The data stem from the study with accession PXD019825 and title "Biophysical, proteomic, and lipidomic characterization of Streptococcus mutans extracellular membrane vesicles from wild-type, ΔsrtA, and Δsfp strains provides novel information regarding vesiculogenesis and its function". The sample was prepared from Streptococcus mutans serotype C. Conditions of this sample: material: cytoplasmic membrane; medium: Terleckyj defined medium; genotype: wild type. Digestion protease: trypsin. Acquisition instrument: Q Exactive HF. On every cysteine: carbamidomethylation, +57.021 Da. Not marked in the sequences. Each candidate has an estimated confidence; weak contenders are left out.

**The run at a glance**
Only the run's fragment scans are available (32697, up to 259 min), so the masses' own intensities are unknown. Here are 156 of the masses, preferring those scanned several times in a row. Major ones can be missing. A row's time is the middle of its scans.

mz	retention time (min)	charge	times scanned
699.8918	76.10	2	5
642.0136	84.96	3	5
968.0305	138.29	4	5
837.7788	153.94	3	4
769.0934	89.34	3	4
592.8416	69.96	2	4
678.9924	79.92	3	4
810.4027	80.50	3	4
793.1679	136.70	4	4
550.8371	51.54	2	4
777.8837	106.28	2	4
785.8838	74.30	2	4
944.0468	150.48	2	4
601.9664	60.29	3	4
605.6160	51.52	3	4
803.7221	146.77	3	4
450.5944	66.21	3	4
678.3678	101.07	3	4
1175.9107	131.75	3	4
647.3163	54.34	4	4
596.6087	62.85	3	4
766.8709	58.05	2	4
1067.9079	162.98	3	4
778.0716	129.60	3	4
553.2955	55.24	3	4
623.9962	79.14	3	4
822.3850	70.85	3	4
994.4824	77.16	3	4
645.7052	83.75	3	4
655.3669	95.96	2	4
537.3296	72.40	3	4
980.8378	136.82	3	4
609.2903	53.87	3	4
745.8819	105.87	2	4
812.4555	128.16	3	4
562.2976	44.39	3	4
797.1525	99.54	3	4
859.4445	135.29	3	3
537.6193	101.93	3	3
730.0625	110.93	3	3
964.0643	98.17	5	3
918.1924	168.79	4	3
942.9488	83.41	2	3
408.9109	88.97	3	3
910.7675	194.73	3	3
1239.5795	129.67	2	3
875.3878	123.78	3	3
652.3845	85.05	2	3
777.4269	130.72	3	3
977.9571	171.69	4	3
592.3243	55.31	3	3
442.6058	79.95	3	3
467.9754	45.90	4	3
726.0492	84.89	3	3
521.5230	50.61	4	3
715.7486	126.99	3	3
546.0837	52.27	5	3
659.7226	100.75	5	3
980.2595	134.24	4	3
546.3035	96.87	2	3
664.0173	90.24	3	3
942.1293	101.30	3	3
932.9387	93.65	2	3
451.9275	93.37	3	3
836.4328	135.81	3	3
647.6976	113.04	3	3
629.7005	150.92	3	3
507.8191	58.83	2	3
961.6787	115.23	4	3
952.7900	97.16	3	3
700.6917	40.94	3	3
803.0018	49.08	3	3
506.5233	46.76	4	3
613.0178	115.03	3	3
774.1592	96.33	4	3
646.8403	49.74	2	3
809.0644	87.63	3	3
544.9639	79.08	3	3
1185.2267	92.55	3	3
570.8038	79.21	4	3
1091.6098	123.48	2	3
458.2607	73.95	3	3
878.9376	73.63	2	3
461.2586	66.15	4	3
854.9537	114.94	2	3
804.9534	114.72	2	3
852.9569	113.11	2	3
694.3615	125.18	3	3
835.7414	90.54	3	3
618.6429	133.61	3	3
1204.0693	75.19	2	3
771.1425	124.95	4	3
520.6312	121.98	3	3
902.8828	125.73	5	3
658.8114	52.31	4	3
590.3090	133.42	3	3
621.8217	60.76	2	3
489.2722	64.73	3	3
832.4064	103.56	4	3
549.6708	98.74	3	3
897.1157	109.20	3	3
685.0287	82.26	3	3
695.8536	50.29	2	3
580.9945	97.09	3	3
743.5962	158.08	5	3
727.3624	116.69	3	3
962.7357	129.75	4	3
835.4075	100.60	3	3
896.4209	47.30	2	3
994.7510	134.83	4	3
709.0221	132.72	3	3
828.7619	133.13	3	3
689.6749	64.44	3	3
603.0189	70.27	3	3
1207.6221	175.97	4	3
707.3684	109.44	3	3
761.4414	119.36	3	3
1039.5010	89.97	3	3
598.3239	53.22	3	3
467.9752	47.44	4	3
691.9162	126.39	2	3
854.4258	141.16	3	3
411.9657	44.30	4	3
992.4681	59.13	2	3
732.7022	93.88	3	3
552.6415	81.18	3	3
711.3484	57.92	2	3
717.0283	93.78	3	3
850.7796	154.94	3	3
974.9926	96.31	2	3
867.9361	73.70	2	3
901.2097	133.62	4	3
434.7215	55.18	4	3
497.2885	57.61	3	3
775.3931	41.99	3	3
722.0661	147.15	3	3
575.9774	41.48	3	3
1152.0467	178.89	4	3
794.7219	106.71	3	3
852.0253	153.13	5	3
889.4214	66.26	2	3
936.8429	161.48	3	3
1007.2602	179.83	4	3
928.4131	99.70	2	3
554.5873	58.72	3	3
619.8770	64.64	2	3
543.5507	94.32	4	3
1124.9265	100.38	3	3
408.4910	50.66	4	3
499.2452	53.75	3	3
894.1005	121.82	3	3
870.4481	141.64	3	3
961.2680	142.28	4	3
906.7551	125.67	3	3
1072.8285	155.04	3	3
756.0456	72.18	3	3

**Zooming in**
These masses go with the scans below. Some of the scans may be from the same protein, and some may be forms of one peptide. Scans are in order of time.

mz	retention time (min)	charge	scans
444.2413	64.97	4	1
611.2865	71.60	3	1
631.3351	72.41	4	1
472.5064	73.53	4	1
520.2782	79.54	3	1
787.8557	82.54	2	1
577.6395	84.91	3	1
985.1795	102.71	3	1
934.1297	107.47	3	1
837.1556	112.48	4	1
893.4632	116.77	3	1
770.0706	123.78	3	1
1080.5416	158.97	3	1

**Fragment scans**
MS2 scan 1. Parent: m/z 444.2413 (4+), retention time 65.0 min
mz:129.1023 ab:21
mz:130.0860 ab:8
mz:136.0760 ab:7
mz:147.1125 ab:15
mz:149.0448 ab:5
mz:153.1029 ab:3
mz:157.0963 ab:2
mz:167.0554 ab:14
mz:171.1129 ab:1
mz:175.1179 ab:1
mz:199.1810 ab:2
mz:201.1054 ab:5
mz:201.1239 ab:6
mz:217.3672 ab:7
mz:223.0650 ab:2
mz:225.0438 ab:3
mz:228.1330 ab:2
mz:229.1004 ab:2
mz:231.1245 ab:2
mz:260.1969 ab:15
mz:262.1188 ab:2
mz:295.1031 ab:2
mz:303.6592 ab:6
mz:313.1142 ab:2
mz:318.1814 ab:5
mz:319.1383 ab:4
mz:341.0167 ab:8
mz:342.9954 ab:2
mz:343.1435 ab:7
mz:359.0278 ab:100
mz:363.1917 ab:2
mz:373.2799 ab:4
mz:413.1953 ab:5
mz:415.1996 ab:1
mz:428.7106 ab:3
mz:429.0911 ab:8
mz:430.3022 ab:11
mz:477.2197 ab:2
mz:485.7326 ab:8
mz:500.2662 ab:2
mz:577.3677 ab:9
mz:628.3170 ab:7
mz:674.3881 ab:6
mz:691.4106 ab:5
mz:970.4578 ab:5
Sequence: SKHFQPMNINFGIIK
Confidence: 99%
Alternative assignments: -
From: Methylenetetrahydrofolate--tRNA-(uracil-5-)-methyltransferase TrmFO (trmFO, P05428)
Ion assignments:
| m/z | ion |
|---|---|
| 147.1125 | y1 |
| 260.1969 | y2 |
| 373.2799 | y3 |
| 430.3022 | y4 |
| 577.3677 | y5 |
| 691.4106 | y6 |
| 500.2662 | b4 |
| 628.3170 | b5 |
| 363.1917 | b6++ |
| 428.7106 | b7++ |
| 970.4578 | b8 |
| 485.7326 | b8++ |
| 129.1023 | y1-H2O |
| 130.0860 | y1-NH3 |
| 674.3881 | y6-NH3 |
| 477.2197 | b8-NH3++ |
| 318.1814 | internal FGI |
| 319.1383 | internal NFG |
| 343.1435 | internal PMN |
| 413.1953 | internal HFQ |

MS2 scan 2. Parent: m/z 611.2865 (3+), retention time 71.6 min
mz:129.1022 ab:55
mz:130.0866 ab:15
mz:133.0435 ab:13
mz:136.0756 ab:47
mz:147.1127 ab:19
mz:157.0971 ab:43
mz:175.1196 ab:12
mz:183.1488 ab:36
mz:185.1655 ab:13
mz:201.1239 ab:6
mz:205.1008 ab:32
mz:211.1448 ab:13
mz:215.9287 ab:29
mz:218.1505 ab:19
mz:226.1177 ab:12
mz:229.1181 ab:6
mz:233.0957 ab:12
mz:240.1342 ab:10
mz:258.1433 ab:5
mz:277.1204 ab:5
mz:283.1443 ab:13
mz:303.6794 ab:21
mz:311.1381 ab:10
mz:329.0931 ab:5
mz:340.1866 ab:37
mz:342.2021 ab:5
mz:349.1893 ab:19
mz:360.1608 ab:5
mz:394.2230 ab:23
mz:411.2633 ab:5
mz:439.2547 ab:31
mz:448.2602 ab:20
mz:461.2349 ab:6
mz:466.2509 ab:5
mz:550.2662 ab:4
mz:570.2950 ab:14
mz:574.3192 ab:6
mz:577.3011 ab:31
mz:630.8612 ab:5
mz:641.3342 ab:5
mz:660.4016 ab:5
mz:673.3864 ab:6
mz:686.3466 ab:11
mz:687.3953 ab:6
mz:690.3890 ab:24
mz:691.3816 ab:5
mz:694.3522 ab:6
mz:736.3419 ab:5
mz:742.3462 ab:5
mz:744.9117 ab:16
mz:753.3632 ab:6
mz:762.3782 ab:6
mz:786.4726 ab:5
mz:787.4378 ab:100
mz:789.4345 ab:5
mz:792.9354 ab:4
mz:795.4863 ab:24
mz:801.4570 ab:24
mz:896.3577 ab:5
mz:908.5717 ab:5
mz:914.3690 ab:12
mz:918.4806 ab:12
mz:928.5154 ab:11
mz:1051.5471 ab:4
Sequence: EKYFEGCMPIEVMAK
Confidence: 99%
Alternative assignments: -
From: Methylenetetrahydrofolate--tRNA-(uracil-5-)-methyltransferase TrmFO (trmFO, P05428)
Ion assignments:
| m/z | ion |
|---|---|
| 147.1127 | y1 |
| 218.1505 | y2 |
| 349.1893 | y3 |
| 448.2602 | y4 |
| 577.3011 | y5 |
| 690.3890 | y6 |
| 787.4378 | y7 |
| 394.2230 | y7++ |
| 918.4806 | y8 |
| 258.1433 | b2 |
| 914.3690 | b7 |
| 129.1022 | y1-H2O |
| 130.0866 | y1-NH3 |
| 201.1239 | y2-NH3 |
| 240.1342 | b2-H2O |
| 550.2662 | b4-H2O |
| 736.3419 | b6-H2O |
| 896.3577 | b7-H2O |
| 340.1866 | internal PIE |
| 342.2021 | internal IEV |
| 360.1608 | internal EVM |
| 439.2547 | internal PIEV |
| 570.2950 | internal PIEVM |
| 641.3342 | internal PIEVMA |
| 133.0435 | imm. C(cam) |
| 136.0756 | imm. Y |

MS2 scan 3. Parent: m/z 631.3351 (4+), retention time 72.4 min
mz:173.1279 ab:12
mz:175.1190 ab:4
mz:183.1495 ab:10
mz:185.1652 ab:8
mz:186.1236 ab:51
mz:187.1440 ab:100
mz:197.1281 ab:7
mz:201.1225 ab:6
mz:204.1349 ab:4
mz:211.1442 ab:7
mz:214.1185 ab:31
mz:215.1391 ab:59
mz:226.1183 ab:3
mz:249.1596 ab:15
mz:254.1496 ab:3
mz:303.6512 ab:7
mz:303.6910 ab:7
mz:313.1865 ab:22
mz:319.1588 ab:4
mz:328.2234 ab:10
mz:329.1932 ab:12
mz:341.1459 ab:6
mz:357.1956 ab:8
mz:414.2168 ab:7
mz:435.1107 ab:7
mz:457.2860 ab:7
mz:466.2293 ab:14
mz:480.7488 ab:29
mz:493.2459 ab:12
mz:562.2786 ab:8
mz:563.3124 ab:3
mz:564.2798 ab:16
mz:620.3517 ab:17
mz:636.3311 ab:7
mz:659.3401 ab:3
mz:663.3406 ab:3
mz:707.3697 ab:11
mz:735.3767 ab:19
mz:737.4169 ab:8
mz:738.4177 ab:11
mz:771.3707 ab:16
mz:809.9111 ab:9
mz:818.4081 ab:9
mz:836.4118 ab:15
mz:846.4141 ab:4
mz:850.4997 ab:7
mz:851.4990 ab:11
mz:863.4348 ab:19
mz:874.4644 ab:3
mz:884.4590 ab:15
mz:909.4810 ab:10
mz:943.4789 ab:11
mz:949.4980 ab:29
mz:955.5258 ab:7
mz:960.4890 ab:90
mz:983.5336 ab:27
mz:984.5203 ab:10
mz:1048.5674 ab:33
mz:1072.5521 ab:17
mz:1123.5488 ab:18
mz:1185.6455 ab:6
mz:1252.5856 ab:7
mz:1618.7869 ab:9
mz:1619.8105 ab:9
Sequence: TLLYGPMKPVGLEYPQDYKGPR
Confidence: 99%
Alternative assignments: -
From: Methylenetetrahydrofolate--tRNA-(uracil-5-)-methyltransferase TrmFO (trmFO, P05428)
Ion assignments:
| m/z | ion |
|---|---|
| 175.1190 | y1 |
| 329.1932 | y3 |
| 457.2860 | y4 |
| 620.3517 | y5 |
| 735.3767 | y6 |
| 863.4348 | y7 |
| 960.4890 | y8 |
| 480.7488 | y8++ |
| 1123.5488 | y9 |
| 562.2786 | y9++ |
| 1252.5856 | y10 |
| 809.9111 | y14++ |
| 215.1391 | b2 |
| 328.2234 | b3 |
| 846.4141 | y7-NH3 |
| 197.1281 | b2-H2O |
| 983.5336 | b9-H2O |
| 984.5203 | b9-NH3 |
| 187.1440 | a2 |
| 186.1236 | internal KG |
| 226.1183 | internal PQ |
| 254.1496 | internal PVG |
| 341.1459 | internal PQD |
| 357.1956 | internal PMK |
| 414.2168 | internal GPMK |
| 659.3401 | internal PVGLEY |

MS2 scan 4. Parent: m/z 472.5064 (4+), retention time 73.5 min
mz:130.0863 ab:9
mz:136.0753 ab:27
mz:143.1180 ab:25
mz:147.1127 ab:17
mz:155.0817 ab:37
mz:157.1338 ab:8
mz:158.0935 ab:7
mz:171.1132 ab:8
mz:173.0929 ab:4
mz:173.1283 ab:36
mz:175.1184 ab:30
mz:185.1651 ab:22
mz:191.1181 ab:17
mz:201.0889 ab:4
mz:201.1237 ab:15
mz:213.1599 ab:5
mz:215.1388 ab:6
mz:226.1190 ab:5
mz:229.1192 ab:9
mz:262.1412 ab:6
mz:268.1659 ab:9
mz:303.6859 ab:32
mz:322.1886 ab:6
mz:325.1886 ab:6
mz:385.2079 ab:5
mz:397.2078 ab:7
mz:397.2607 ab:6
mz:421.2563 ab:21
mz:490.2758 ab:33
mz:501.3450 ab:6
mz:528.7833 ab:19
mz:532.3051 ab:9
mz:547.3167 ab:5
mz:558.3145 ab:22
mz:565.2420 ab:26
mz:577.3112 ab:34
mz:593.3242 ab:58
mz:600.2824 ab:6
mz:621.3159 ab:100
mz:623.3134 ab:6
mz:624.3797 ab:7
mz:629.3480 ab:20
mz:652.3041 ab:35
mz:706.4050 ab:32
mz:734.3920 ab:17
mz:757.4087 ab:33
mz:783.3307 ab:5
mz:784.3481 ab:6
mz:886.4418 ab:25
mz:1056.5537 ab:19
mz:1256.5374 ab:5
Sequence: RVFSMIPGLEQAHFVR
Confidence: 99%
Alternative assignments: -
From: Methylenetetrahydrofolate--tRNA-(uracil-5-)-methyltransferase TrmFO (trmFO, P05428)
Ion assignments:
| m/z | ion |
|---|---|
| 175.1184 | y1 |
| 421.2563 | y3 |
| 558.3145 | y4 |
| 629.3480 | y5 |
| 757.4087 | y6 |
| 886.4418 | y7 |
| 1056.5537 | y9 |
| 528.7833 | y9++ |
| 577.3112 | y10++ |
| 385.2079 | y10+++ |
| 490.2758 | b4 |
| 621.3159 | b5 |
| 734.3920 | b6 |
| 158.0935 | y1-NH3 |
| 593.3242 | a5 |
| 706.4050 | a6 |
| 143.1180 | internal GL-CO |
| 155.0817 | internal PG |
| 171.1132 | internal GL |
| 268.1659 | internal IPG |
| 397.2078 | internal PGLE |

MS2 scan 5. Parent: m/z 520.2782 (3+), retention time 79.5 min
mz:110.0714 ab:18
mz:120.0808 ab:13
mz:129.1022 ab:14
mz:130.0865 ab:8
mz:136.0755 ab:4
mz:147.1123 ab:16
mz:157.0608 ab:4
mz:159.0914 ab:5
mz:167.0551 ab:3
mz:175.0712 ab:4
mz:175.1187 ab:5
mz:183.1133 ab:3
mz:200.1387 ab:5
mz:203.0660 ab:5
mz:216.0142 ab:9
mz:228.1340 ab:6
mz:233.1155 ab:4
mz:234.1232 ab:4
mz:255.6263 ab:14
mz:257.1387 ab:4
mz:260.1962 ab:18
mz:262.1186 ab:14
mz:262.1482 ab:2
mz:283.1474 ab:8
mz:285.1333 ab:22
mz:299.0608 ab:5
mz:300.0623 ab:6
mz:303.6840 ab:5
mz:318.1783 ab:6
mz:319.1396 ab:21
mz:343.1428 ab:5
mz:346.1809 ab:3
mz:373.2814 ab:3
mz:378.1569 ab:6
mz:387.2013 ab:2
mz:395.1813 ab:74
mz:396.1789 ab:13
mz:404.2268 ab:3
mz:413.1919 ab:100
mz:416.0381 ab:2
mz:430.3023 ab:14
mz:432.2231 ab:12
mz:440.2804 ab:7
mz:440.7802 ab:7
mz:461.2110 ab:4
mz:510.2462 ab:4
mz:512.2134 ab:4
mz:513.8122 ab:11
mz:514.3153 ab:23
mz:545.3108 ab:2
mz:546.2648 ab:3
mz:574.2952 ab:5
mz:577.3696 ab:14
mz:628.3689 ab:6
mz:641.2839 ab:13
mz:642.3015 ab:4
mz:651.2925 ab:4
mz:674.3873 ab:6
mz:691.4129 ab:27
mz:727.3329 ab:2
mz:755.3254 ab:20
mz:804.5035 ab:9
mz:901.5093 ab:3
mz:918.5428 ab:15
Compared with scan 1, the neutral mass is about 215.12 Da lighter. The peaks in common include that scan's y1, y2, y3, y4, y5 and y6. Shifted by that mass, divided by the ion's charge: that scan's b5 to 413.1919 (b3 here), b6++ to 255.6263 (b4++ here), b8 to 755.3254 (b6 here).
Sequence: HFQPMNINFGIIK
Confidence: 99%
Alternative assignments: -
From: Methylenetetrahydrofolate--tRNA-(uracil-5-)-methyltransferase TrmFO (trmFO, P05428)
Ion assignments:
| m/z | ion |
|---|---|
| 147.1123 | y1 |
| 260.1962 | y2 |
| 373.2814 | y3 |
| 430.3023 | y4 |
| 577.3696 | y5 |
| 691.4129 | y6 |
| 804.5035 | y7 |
| 918.5428 | y8 |
| 285.1333 | b2 |
| 413.1919 | b3 |
| 510.2462 | b4 |
| 255.6263 | b4++ |
| 641.2839 | b5 |
| 755.3254 | b6 |
| 129.1022 | y1-H2O |
| 130.0865 | y1-NH3 |
| 674.3873 | y6-NH3 |
| 901.5093 | y8-NH3 |
| 395.1813 | b3-H2O |
| 257.1387 | a2 |
| 727.3329 | a6 |
| 200.1387 | internal NI-CO |
| 228.1340 | internal NI |
| 234.1232 | internal NF-CO |
| 262.1186 | internal NF |
| 318.1783 | internal FGI |
| 319.1396 | internal NFG |
| 343.1428 | internal PMN |
| 432.2231 | internal INFG |
| 110.0714 | imm. H |
| 120.0808 | imm. F |

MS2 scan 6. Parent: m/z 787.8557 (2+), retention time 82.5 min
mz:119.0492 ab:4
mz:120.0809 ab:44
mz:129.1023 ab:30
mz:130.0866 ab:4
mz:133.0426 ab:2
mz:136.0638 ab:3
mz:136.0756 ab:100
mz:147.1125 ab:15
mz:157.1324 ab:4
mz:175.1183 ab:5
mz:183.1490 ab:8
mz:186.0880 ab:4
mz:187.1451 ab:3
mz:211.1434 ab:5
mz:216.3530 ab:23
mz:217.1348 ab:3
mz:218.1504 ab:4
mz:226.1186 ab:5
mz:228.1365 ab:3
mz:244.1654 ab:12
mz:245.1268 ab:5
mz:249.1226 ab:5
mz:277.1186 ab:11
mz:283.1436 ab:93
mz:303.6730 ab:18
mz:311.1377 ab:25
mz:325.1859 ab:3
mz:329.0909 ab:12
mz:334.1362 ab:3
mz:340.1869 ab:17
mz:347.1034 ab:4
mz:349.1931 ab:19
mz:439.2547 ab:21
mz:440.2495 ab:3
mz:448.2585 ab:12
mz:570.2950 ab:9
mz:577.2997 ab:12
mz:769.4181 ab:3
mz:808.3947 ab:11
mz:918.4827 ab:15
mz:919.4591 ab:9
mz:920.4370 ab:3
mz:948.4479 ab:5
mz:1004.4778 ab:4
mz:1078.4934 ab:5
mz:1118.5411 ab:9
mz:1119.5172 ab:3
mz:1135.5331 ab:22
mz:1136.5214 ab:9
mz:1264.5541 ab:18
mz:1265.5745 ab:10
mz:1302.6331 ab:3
Compared with scan 2, the neutral mass is about 257.14 Da lighter. Shared peaks include that scan's y1, y2, y3, y4, y5 and y8.
Sequence: YFEGCMPIEVMAK
Confidence: 99%
Alternative assignments: -
From: Methylenetetrahydrofolate--tRNA-(uracil-5-)-methyltransferase TrmFO (trmFO, P05428)
Ion assignments:
| m/z | ion |
|---|---|
| 147.1125 | y1 |
| 218.1504 | y2 |
| 349.1931 | y3 |
| 448.2585 | y4 |
| 577.2997 | y5 |
| 918.4827 | y8 |
| 1078.4934 | y9 |
| 1135.5331 | y10 |
| 1264.5541 | y11 |
| 311.1377 | b2 |
| 129.1023 | y1-H2O |
| 130.0866 | y1-NH3 |
| 769.4181 | y7-H2O |
| 283.1436 | a2 |
| 183.1490 | internal PI-CO |
| 211.1434 | internal PI |
| 249.1226 | internal FE-CO |
| 277.1186 | internal FE |
| 329.0909 | internal EGC-H2O |
| 340.1869 | internal PIE |
| 347.1034 | internal EGC |
| 439.2547 | internal PIEV |
| 570.2950 | internal PIEVM |
| 120.0809 | imm. F |
| 133.0426 | imm. C(cam) |
| 136.0756 | imm. Y |

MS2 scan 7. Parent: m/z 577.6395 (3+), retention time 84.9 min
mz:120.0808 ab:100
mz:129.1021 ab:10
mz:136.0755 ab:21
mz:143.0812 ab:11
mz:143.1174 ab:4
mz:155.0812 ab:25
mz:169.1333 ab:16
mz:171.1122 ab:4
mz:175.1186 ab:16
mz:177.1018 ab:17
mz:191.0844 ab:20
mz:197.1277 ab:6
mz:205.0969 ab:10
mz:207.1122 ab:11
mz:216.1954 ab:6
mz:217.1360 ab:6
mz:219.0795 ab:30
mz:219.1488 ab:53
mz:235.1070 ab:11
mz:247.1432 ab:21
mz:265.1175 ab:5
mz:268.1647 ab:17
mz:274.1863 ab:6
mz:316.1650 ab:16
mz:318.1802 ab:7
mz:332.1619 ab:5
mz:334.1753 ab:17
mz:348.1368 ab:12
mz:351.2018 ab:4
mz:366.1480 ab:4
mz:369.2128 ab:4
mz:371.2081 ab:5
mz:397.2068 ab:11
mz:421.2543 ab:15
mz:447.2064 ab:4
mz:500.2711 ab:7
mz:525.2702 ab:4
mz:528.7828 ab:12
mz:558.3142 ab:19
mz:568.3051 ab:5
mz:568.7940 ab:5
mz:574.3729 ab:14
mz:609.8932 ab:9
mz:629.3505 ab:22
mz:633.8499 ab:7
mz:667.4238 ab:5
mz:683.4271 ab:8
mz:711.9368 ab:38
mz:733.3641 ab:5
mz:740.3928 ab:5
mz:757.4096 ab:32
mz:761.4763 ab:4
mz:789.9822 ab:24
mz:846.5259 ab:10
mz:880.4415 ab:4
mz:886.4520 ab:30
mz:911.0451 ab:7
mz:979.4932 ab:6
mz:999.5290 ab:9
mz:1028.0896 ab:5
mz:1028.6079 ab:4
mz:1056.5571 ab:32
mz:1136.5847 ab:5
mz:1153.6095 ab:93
Relative to scan 4, this peptide measures about 156.10 Da lighter. Shared peaks include that scan's y1, y3, y4, y5, y6, y7, y9 and y9++. Shifted by that mass: that scan's b4 to 334.1753 (b3 here).
Sequence: VFSMIPGLEQAHFVR
Confidence: 99%
Alternative assignments: -
From: Methylenetetrahydrofolate--tRNA-(uracil-5-)-methyltransferase TrmFO (trmFO, P05428)
Ion assignments:
| m/z | ion |
|---|---|
| 175.1186 | y1 |
| 274.1863 | y2 |
| 421.2543 | y3 |
| 558.3142 | y4 |
| 629.3505 | y5 |
| 757.4096 | y6 |
| 886.4520 | y7 |
| 999.5290 | y8 |
| 500.2711 | y8++ |
| 1056.5571 | y9 |
| 528.7828 | y9++ |
| 1153.6095 | y10 |
| 633.8499 | y11++ |
| 247.1432 | b2 |
| 334.1753 | b3 |
| 1136.5847 | y10-NH3 |
| 568.3051 | y10-H2O++ |
| 568.7940 | y10-NH3++ |
| 316.1650 | b3-H2O |
| 447.2064 | b4-H2O |
| 219.1488 | a2 |
| 143.1174 | internal GL-CO |
| 155.0812 | internal PG |
| 171.1122 | internal GL |
| 191.0844 | internal SM-CO |
| 207.1122 | internal FS-CO |
| 219.0795 | internal SM |
| 235.1070 | internal FS |
| 268.1647 | internal IPG |
| 332.1619 | internal SMI |
| 348.1368 | internal FSM-H2O |
| 366.1480 | internal FSM |
| 397.2068 | internal PGLE |
| 120.0808 | imm. F |

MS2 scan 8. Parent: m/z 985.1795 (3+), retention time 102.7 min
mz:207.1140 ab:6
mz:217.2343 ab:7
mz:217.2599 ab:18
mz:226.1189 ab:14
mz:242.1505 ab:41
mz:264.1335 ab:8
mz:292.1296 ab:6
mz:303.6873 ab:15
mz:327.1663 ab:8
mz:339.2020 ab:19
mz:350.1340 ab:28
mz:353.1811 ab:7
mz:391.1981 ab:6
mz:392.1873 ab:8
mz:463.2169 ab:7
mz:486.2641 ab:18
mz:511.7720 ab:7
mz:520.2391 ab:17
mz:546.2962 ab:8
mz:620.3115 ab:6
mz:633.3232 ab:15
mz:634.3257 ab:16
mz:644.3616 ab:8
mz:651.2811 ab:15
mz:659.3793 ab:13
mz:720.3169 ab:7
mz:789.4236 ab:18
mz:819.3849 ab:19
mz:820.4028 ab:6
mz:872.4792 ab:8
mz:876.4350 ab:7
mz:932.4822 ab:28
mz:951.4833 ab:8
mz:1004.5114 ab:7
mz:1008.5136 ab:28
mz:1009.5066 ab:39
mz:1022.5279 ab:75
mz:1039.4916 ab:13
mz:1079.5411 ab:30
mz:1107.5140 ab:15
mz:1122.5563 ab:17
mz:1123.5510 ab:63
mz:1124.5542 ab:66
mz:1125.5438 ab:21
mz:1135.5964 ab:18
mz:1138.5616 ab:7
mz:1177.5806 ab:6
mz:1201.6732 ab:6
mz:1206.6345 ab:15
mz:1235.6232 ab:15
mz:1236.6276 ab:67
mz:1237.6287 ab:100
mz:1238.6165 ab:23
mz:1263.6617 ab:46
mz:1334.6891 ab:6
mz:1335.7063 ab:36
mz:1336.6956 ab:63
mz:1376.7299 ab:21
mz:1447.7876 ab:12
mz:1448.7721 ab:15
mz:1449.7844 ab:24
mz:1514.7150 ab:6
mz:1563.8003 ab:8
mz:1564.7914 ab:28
Sequence: FKDEEAVIFPQTTAIGALPYYITHTK
Confidence: 99%
Alternative assignments: -
From: Methylenetetrahydrofolate--tRNA-(uracil-5-)-methyltransferase TrmFO (trmFO, P05428)
Ion assignments:
| m/z | ion |
|---|---|
| 486.2641 | y4 |
| 1022.5279 | y8 |
| 511.7720 | y8++ |
| 1135.5964 | y9 |
| 1206.6345 | y10 |
| 1263.6617 | y11 |
| 1376.7299 | y12 |
| 1447.7876 | y13 |
| 391.1981 | b3 |
| 520.2391 | b4 |
| 720.3169 | b6 |
| 819.3849 | b7 |
| 932.4822 | b8 |
| 1079.5411 | b9 |
| 1004.5114 | y8-H2O |
| 327.1663 | internal PQT |
| 339.2020 | internal GALP |
Apparently also in the isolation window: AVAYDIVLNGYELGGGSLR (2+, m/z 984.02): b3 242.1505, y6 546.2962, b6 633.3232, y7 659.3793, y9 951.4833, y10 1008.5136, y11 1122.5563

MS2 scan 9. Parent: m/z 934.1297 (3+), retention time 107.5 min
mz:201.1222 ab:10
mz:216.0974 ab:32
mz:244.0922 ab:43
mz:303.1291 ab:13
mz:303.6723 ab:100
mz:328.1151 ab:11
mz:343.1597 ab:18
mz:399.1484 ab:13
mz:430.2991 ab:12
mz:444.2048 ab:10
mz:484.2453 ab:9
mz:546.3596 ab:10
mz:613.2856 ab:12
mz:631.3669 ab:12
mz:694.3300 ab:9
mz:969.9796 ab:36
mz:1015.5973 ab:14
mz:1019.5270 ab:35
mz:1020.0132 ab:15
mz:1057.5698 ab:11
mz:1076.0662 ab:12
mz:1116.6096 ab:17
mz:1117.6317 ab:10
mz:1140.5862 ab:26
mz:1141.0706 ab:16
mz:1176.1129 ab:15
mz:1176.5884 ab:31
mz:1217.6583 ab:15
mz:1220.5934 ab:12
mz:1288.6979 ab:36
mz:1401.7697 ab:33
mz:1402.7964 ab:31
Sequence: TSNFAELVCSNSFRGDSLTNAVGLLK
Confidence: 90%
Alternative assignments: -
From: Methylenetetrahydrofolate--tRNA-(uracil-5-)-methyltransferase TrmFO (trmFO, P05428)
Ion assignments:
| m/z | ion |
|---|---|
| 430.2991 | y4 |
| 1015.5973 | y10 |
| 969.9796 | y18++ |
| 1019.5270 | y19++ |
| 1076.0662 | y20++ |
| 1140.5862 | y21++ |
| 1176.1129 | y22++ |
| 303.1291 | b3 |

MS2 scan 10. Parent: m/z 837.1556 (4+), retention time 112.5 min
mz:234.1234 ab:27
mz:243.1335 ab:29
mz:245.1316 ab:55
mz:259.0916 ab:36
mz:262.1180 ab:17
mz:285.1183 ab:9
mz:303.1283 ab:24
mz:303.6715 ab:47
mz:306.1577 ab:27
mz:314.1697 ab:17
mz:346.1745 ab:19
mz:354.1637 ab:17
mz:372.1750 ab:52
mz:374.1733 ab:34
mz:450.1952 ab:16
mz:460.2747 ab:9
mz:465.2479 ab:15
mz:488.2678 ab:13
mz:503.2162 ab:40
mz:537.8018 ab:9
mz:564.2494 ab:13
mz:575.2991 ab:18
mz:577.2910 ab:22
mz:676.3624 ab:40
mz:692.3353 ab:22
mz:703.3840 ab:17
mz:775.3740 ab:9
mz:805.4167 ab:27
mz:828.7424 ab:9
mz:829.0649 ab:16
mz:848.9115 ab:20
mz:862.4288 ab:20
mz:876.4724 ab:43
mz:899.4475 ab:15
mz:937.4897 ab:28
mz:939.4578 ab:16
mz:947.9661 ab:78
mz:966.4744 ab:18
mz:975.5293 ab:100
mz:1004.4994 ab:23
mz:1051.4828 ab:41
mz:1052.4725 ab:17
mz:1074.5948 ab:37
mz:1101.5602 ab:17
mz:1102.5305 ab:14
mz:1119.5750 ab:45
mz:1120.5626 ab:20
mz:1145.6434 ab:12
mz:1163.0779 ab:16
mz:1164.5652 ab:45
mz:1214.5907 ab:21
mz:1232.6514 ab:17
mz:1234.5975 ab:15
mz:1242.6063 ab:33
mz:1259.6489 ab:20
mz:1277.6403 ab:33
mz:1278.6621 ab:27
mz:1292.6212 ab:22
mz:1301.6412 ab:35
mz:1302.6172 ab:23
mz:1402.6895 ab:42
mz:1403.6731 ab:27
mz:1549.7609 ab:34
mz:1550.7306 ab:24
Against scan 9, this peptide measures about 545.23 Da heavier. Recurring here: scan 9's b3. Moved by the same mass, divided by the ion's charge: scan 9's y4 to 975.5293 (y8 here), y18++ to 1242.6063 (y22++ here).
Sequence: TSNFAELVCSNSFRGDSLTNAVGLLKEEMR
Confidence: 90%
Alternative assignments: -
From: Methylenetetrahydrofolate--tRNA-(uracil-5-)-methyltransferase TrmFO (trmFO, P05428)
Ion assignments:
| m/z | ion |
|---|---|
| 306.1577 | y2 |
| 564.2494 | y4 |
| 692.3353 | y5 |
| 805.4167 | y6 |
| 975.5293 | y8 |
| 488.2678 | y8++ |
| 1074.5948 | y9 |
| 537.8018 | y9++ |
| 1145.6434 | y10 |
| 1242.6063 | y22++ |
| 828.7424 | y22+++ |
| 899.4475 | y24+++ |
| 303.1283 | b3 |
| 450.1952 | b4 |
| 862.4288 | b8 |
| 285.1183 | b3-H2O |
| 503.2162 | b5-H2O |
| 314.1697 | internal AEL |

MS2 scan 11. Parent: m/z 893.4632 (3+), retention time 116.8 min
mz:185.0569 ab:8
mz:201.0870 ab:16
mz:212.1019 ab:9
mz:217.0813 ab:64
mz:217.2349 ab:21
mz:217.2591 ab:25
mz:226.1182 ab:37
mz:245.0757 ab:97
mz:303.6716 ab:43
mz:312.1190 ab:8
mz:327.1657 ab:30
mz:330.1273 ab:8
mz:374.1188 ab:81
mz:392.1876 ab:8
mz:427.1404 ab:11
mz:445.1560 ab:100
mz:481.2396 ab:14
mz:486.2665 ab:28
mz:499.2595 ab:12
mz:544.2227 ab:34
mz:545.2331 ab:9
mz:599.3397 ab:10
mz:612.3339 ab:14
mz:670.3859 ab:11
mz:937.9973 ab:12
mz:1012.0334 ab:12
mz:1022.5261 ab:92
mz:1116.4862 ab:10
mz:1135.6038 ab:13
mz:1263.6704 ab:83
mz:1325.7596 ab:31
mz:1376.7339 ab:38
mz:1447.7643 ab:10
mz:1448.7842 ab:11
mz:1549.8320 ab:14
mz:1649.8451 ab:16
Against scan 8, the neutral mass is about 275.15 Da lighter. The peaks in common include scan 8's y4, y8, y9, y11 and y12. Shifted by that mass: that scan's b7 to 544.2227 (b5 here).
Sequence: DEEAVIFPQTTAIGALPYYITHTK
Confidence: 90%
Alternative assignments: -
From: Methylenetetrahydrofolate--tRNA-(uracil-5-)-methyltransferase TrmFO (trmFO, P05428)
Ion assignments:
| m/z | ion |
|---|---|
| 486.2665 | y4 |
| 599.3397 | y5 |
| 1022.5261 | y8 |
| 1135.6038 | y9 |
| 1263.6704 | y11 |
| 1376.7339 | y12 |
| 937.9973 | y17++ |
| 245.0757 | b2 |
| 374.1188 | b3 |
| 445.1560 | b4 |
| 544.2227 | b5 |
| 427.1404 | b4-H2O |
| 217.0813 | a2 |
| 201.0870 | internal EA |
| 226.1182 | internal PQ |
| 312.1190 | internal EEA-H2O |
| 327.1657 | internal PQT |
| 330.1273 | internal EEA |
| 612.3339 | internal PQTTAI |

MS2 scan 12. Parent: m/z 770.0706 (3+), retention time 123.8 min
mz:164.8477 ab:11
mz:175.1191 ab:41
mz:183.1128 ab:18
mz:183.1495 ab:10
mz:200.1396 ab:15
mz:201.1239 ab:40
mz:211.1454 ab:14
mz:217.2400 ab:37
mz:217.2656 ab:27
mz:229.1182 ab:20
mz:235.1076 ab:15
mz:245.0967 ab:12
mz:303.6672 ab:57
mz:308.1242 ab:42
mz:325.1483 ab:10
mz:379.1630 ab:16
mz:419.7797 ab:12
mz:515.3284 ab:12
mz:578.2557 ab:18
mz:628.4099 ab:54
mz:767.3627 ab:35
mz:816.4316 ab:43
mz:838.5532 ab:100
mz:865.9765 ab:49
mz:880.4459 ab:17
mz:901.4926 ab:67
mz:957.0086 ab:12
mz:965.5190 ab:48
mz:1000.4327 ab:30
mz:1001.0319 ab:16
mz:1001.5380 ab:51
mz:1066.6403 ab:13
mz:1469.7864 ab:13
Sequence: SGYAQAVTAELENNPLIQVIR + a sodium ion in place of a proton (+21.982 Da) (site open)
Confidence: 90%
Alternative assignments: -
From: Methylenetetrahydrofolate--tRNA-(uracil-5-)-methyltransferase TrmFO (trmFO, P05428)
Ion assignments:
| m/z | ion |
|---|---|
| 175.1191 | y1 |
| 515.3284 | y4 |
| 628.4099 | y5 |
| 838.5532 | y7 |
| 419.7797 | y7++ |
| 1066.6403 | y9 |
| 816.4316 | y14++ |
| 865.9765 | y15++ |
| 901.4926 | y16++ |
| 965.5190 | y17++ |
| 1001.0319 | y18++ |
| 308.1242 | b3 |
| 379.1630 | b4 |
| 578.2557 | b6 |
| 1000.4327 | b10 |
| 957.0086 | y17-NH3++ |
| 183.1128 | internal VT-H2O |
| 183.1495 | internal PL-CO |
| 201.1239 | internal VT |
| 211.1454 | internal PL |
| 235.1076 | internal YA |

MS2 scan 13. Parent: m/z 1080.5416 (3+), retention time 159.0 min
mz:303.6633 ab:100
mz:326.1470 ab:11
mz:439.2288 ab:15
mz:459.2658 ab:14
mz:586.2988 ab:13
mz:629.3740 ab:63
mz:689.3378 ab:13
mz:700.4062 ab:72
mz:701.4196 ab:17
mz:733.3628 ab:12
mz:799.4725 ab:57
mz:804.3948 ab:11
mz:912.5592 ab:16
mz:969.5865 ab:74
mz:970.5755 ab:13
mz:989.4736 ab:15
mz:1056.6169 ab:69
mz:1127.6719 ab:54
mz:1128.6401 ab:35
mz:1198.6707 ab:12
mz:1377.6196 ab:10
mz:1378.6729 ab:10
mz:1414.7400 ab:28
Sequence: NPNLFFAGQMTGVEGYVESAASGLVAGINAVR
Confidence: 99%
Alternative assignments: -
From: Methylenetetrahydrofolate--tRNA-(uracil-5-)-methyltransferase TrmFO (trmFO, P05428)
Ion assignments:
| m/z | ion |
|---|---|
| 459.2658 | y4 |
| 629.3740 | y6 |
| 700.4062 | y7 |
| 799.4725 | y8 |
| 912.5592 | y9 |
| 969.5865 | y10 |
| 1056.6169 | y11 |
| 1127.6719 | y12 |
| 1198.6707 | y13 |
| 1414.7400 | y15 |
| 326.1470 | b3 |
| 439.2288 | b4 |
| 586.2988 | b5 |
| 733.3628 | b6 |
| 804.3948 | b7 |
| 989.4736 | b9 |

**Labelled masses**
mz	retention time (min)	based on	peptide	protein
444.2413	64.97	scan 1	SKHFQPMNINFGIIK	trmFO
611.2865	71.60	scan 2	EKYFEGCMPIEVMAK	trmFO
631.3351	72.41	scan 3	TLLYGPMKPVGLEYPQDYKGPR	trmFO
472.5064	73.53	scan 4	RVFSMIPGLEQAHFVR	trmFO
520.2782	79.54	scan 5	HFQPMNINFGIIK	trmFO
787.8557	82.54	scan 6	YFEGCMPIEVMAK	trmFO
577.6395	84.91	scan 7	VFSMIPGLEQAHFVR	trmFO
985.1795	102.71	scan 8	FKDEEAVIFPQTTAIGALPYYITHTK	trmFO
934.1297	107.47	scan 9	TSNFAELVCSNSFRGDSLTNAVGLLK	trmFO
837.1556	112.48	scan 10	TSNFAELVCSNSFRGDSLTNAVGLLKEEMR	trmFO
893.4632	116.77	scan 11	DEEAVIFPQTTAIGALPYYITHTK	trmFO
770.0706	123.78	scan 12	SGYAQAVTAELENNPLIQVIR plus a sodium ion in place of a proton (+21.982 Da), site not determined	trmFO
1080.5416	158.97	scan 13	NPNLFFAGQMTGVEGYVESAASGLVAGINAVR	trmFO

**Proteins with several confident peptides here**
- Scans 1, 2, 3, 4, 5, 6, 7, 8, 9, 10, 11, 12 and 13: 13 peptides of Methylenetetrahydrofolate--tRNA-(uracil-5-)-methyltransferase TrmFO (trmFO, P05428). These scans cover residues 45-74, 100-120, 221-235, 240-261, 300-315, 340-371 and 373-413 of its 444 residues.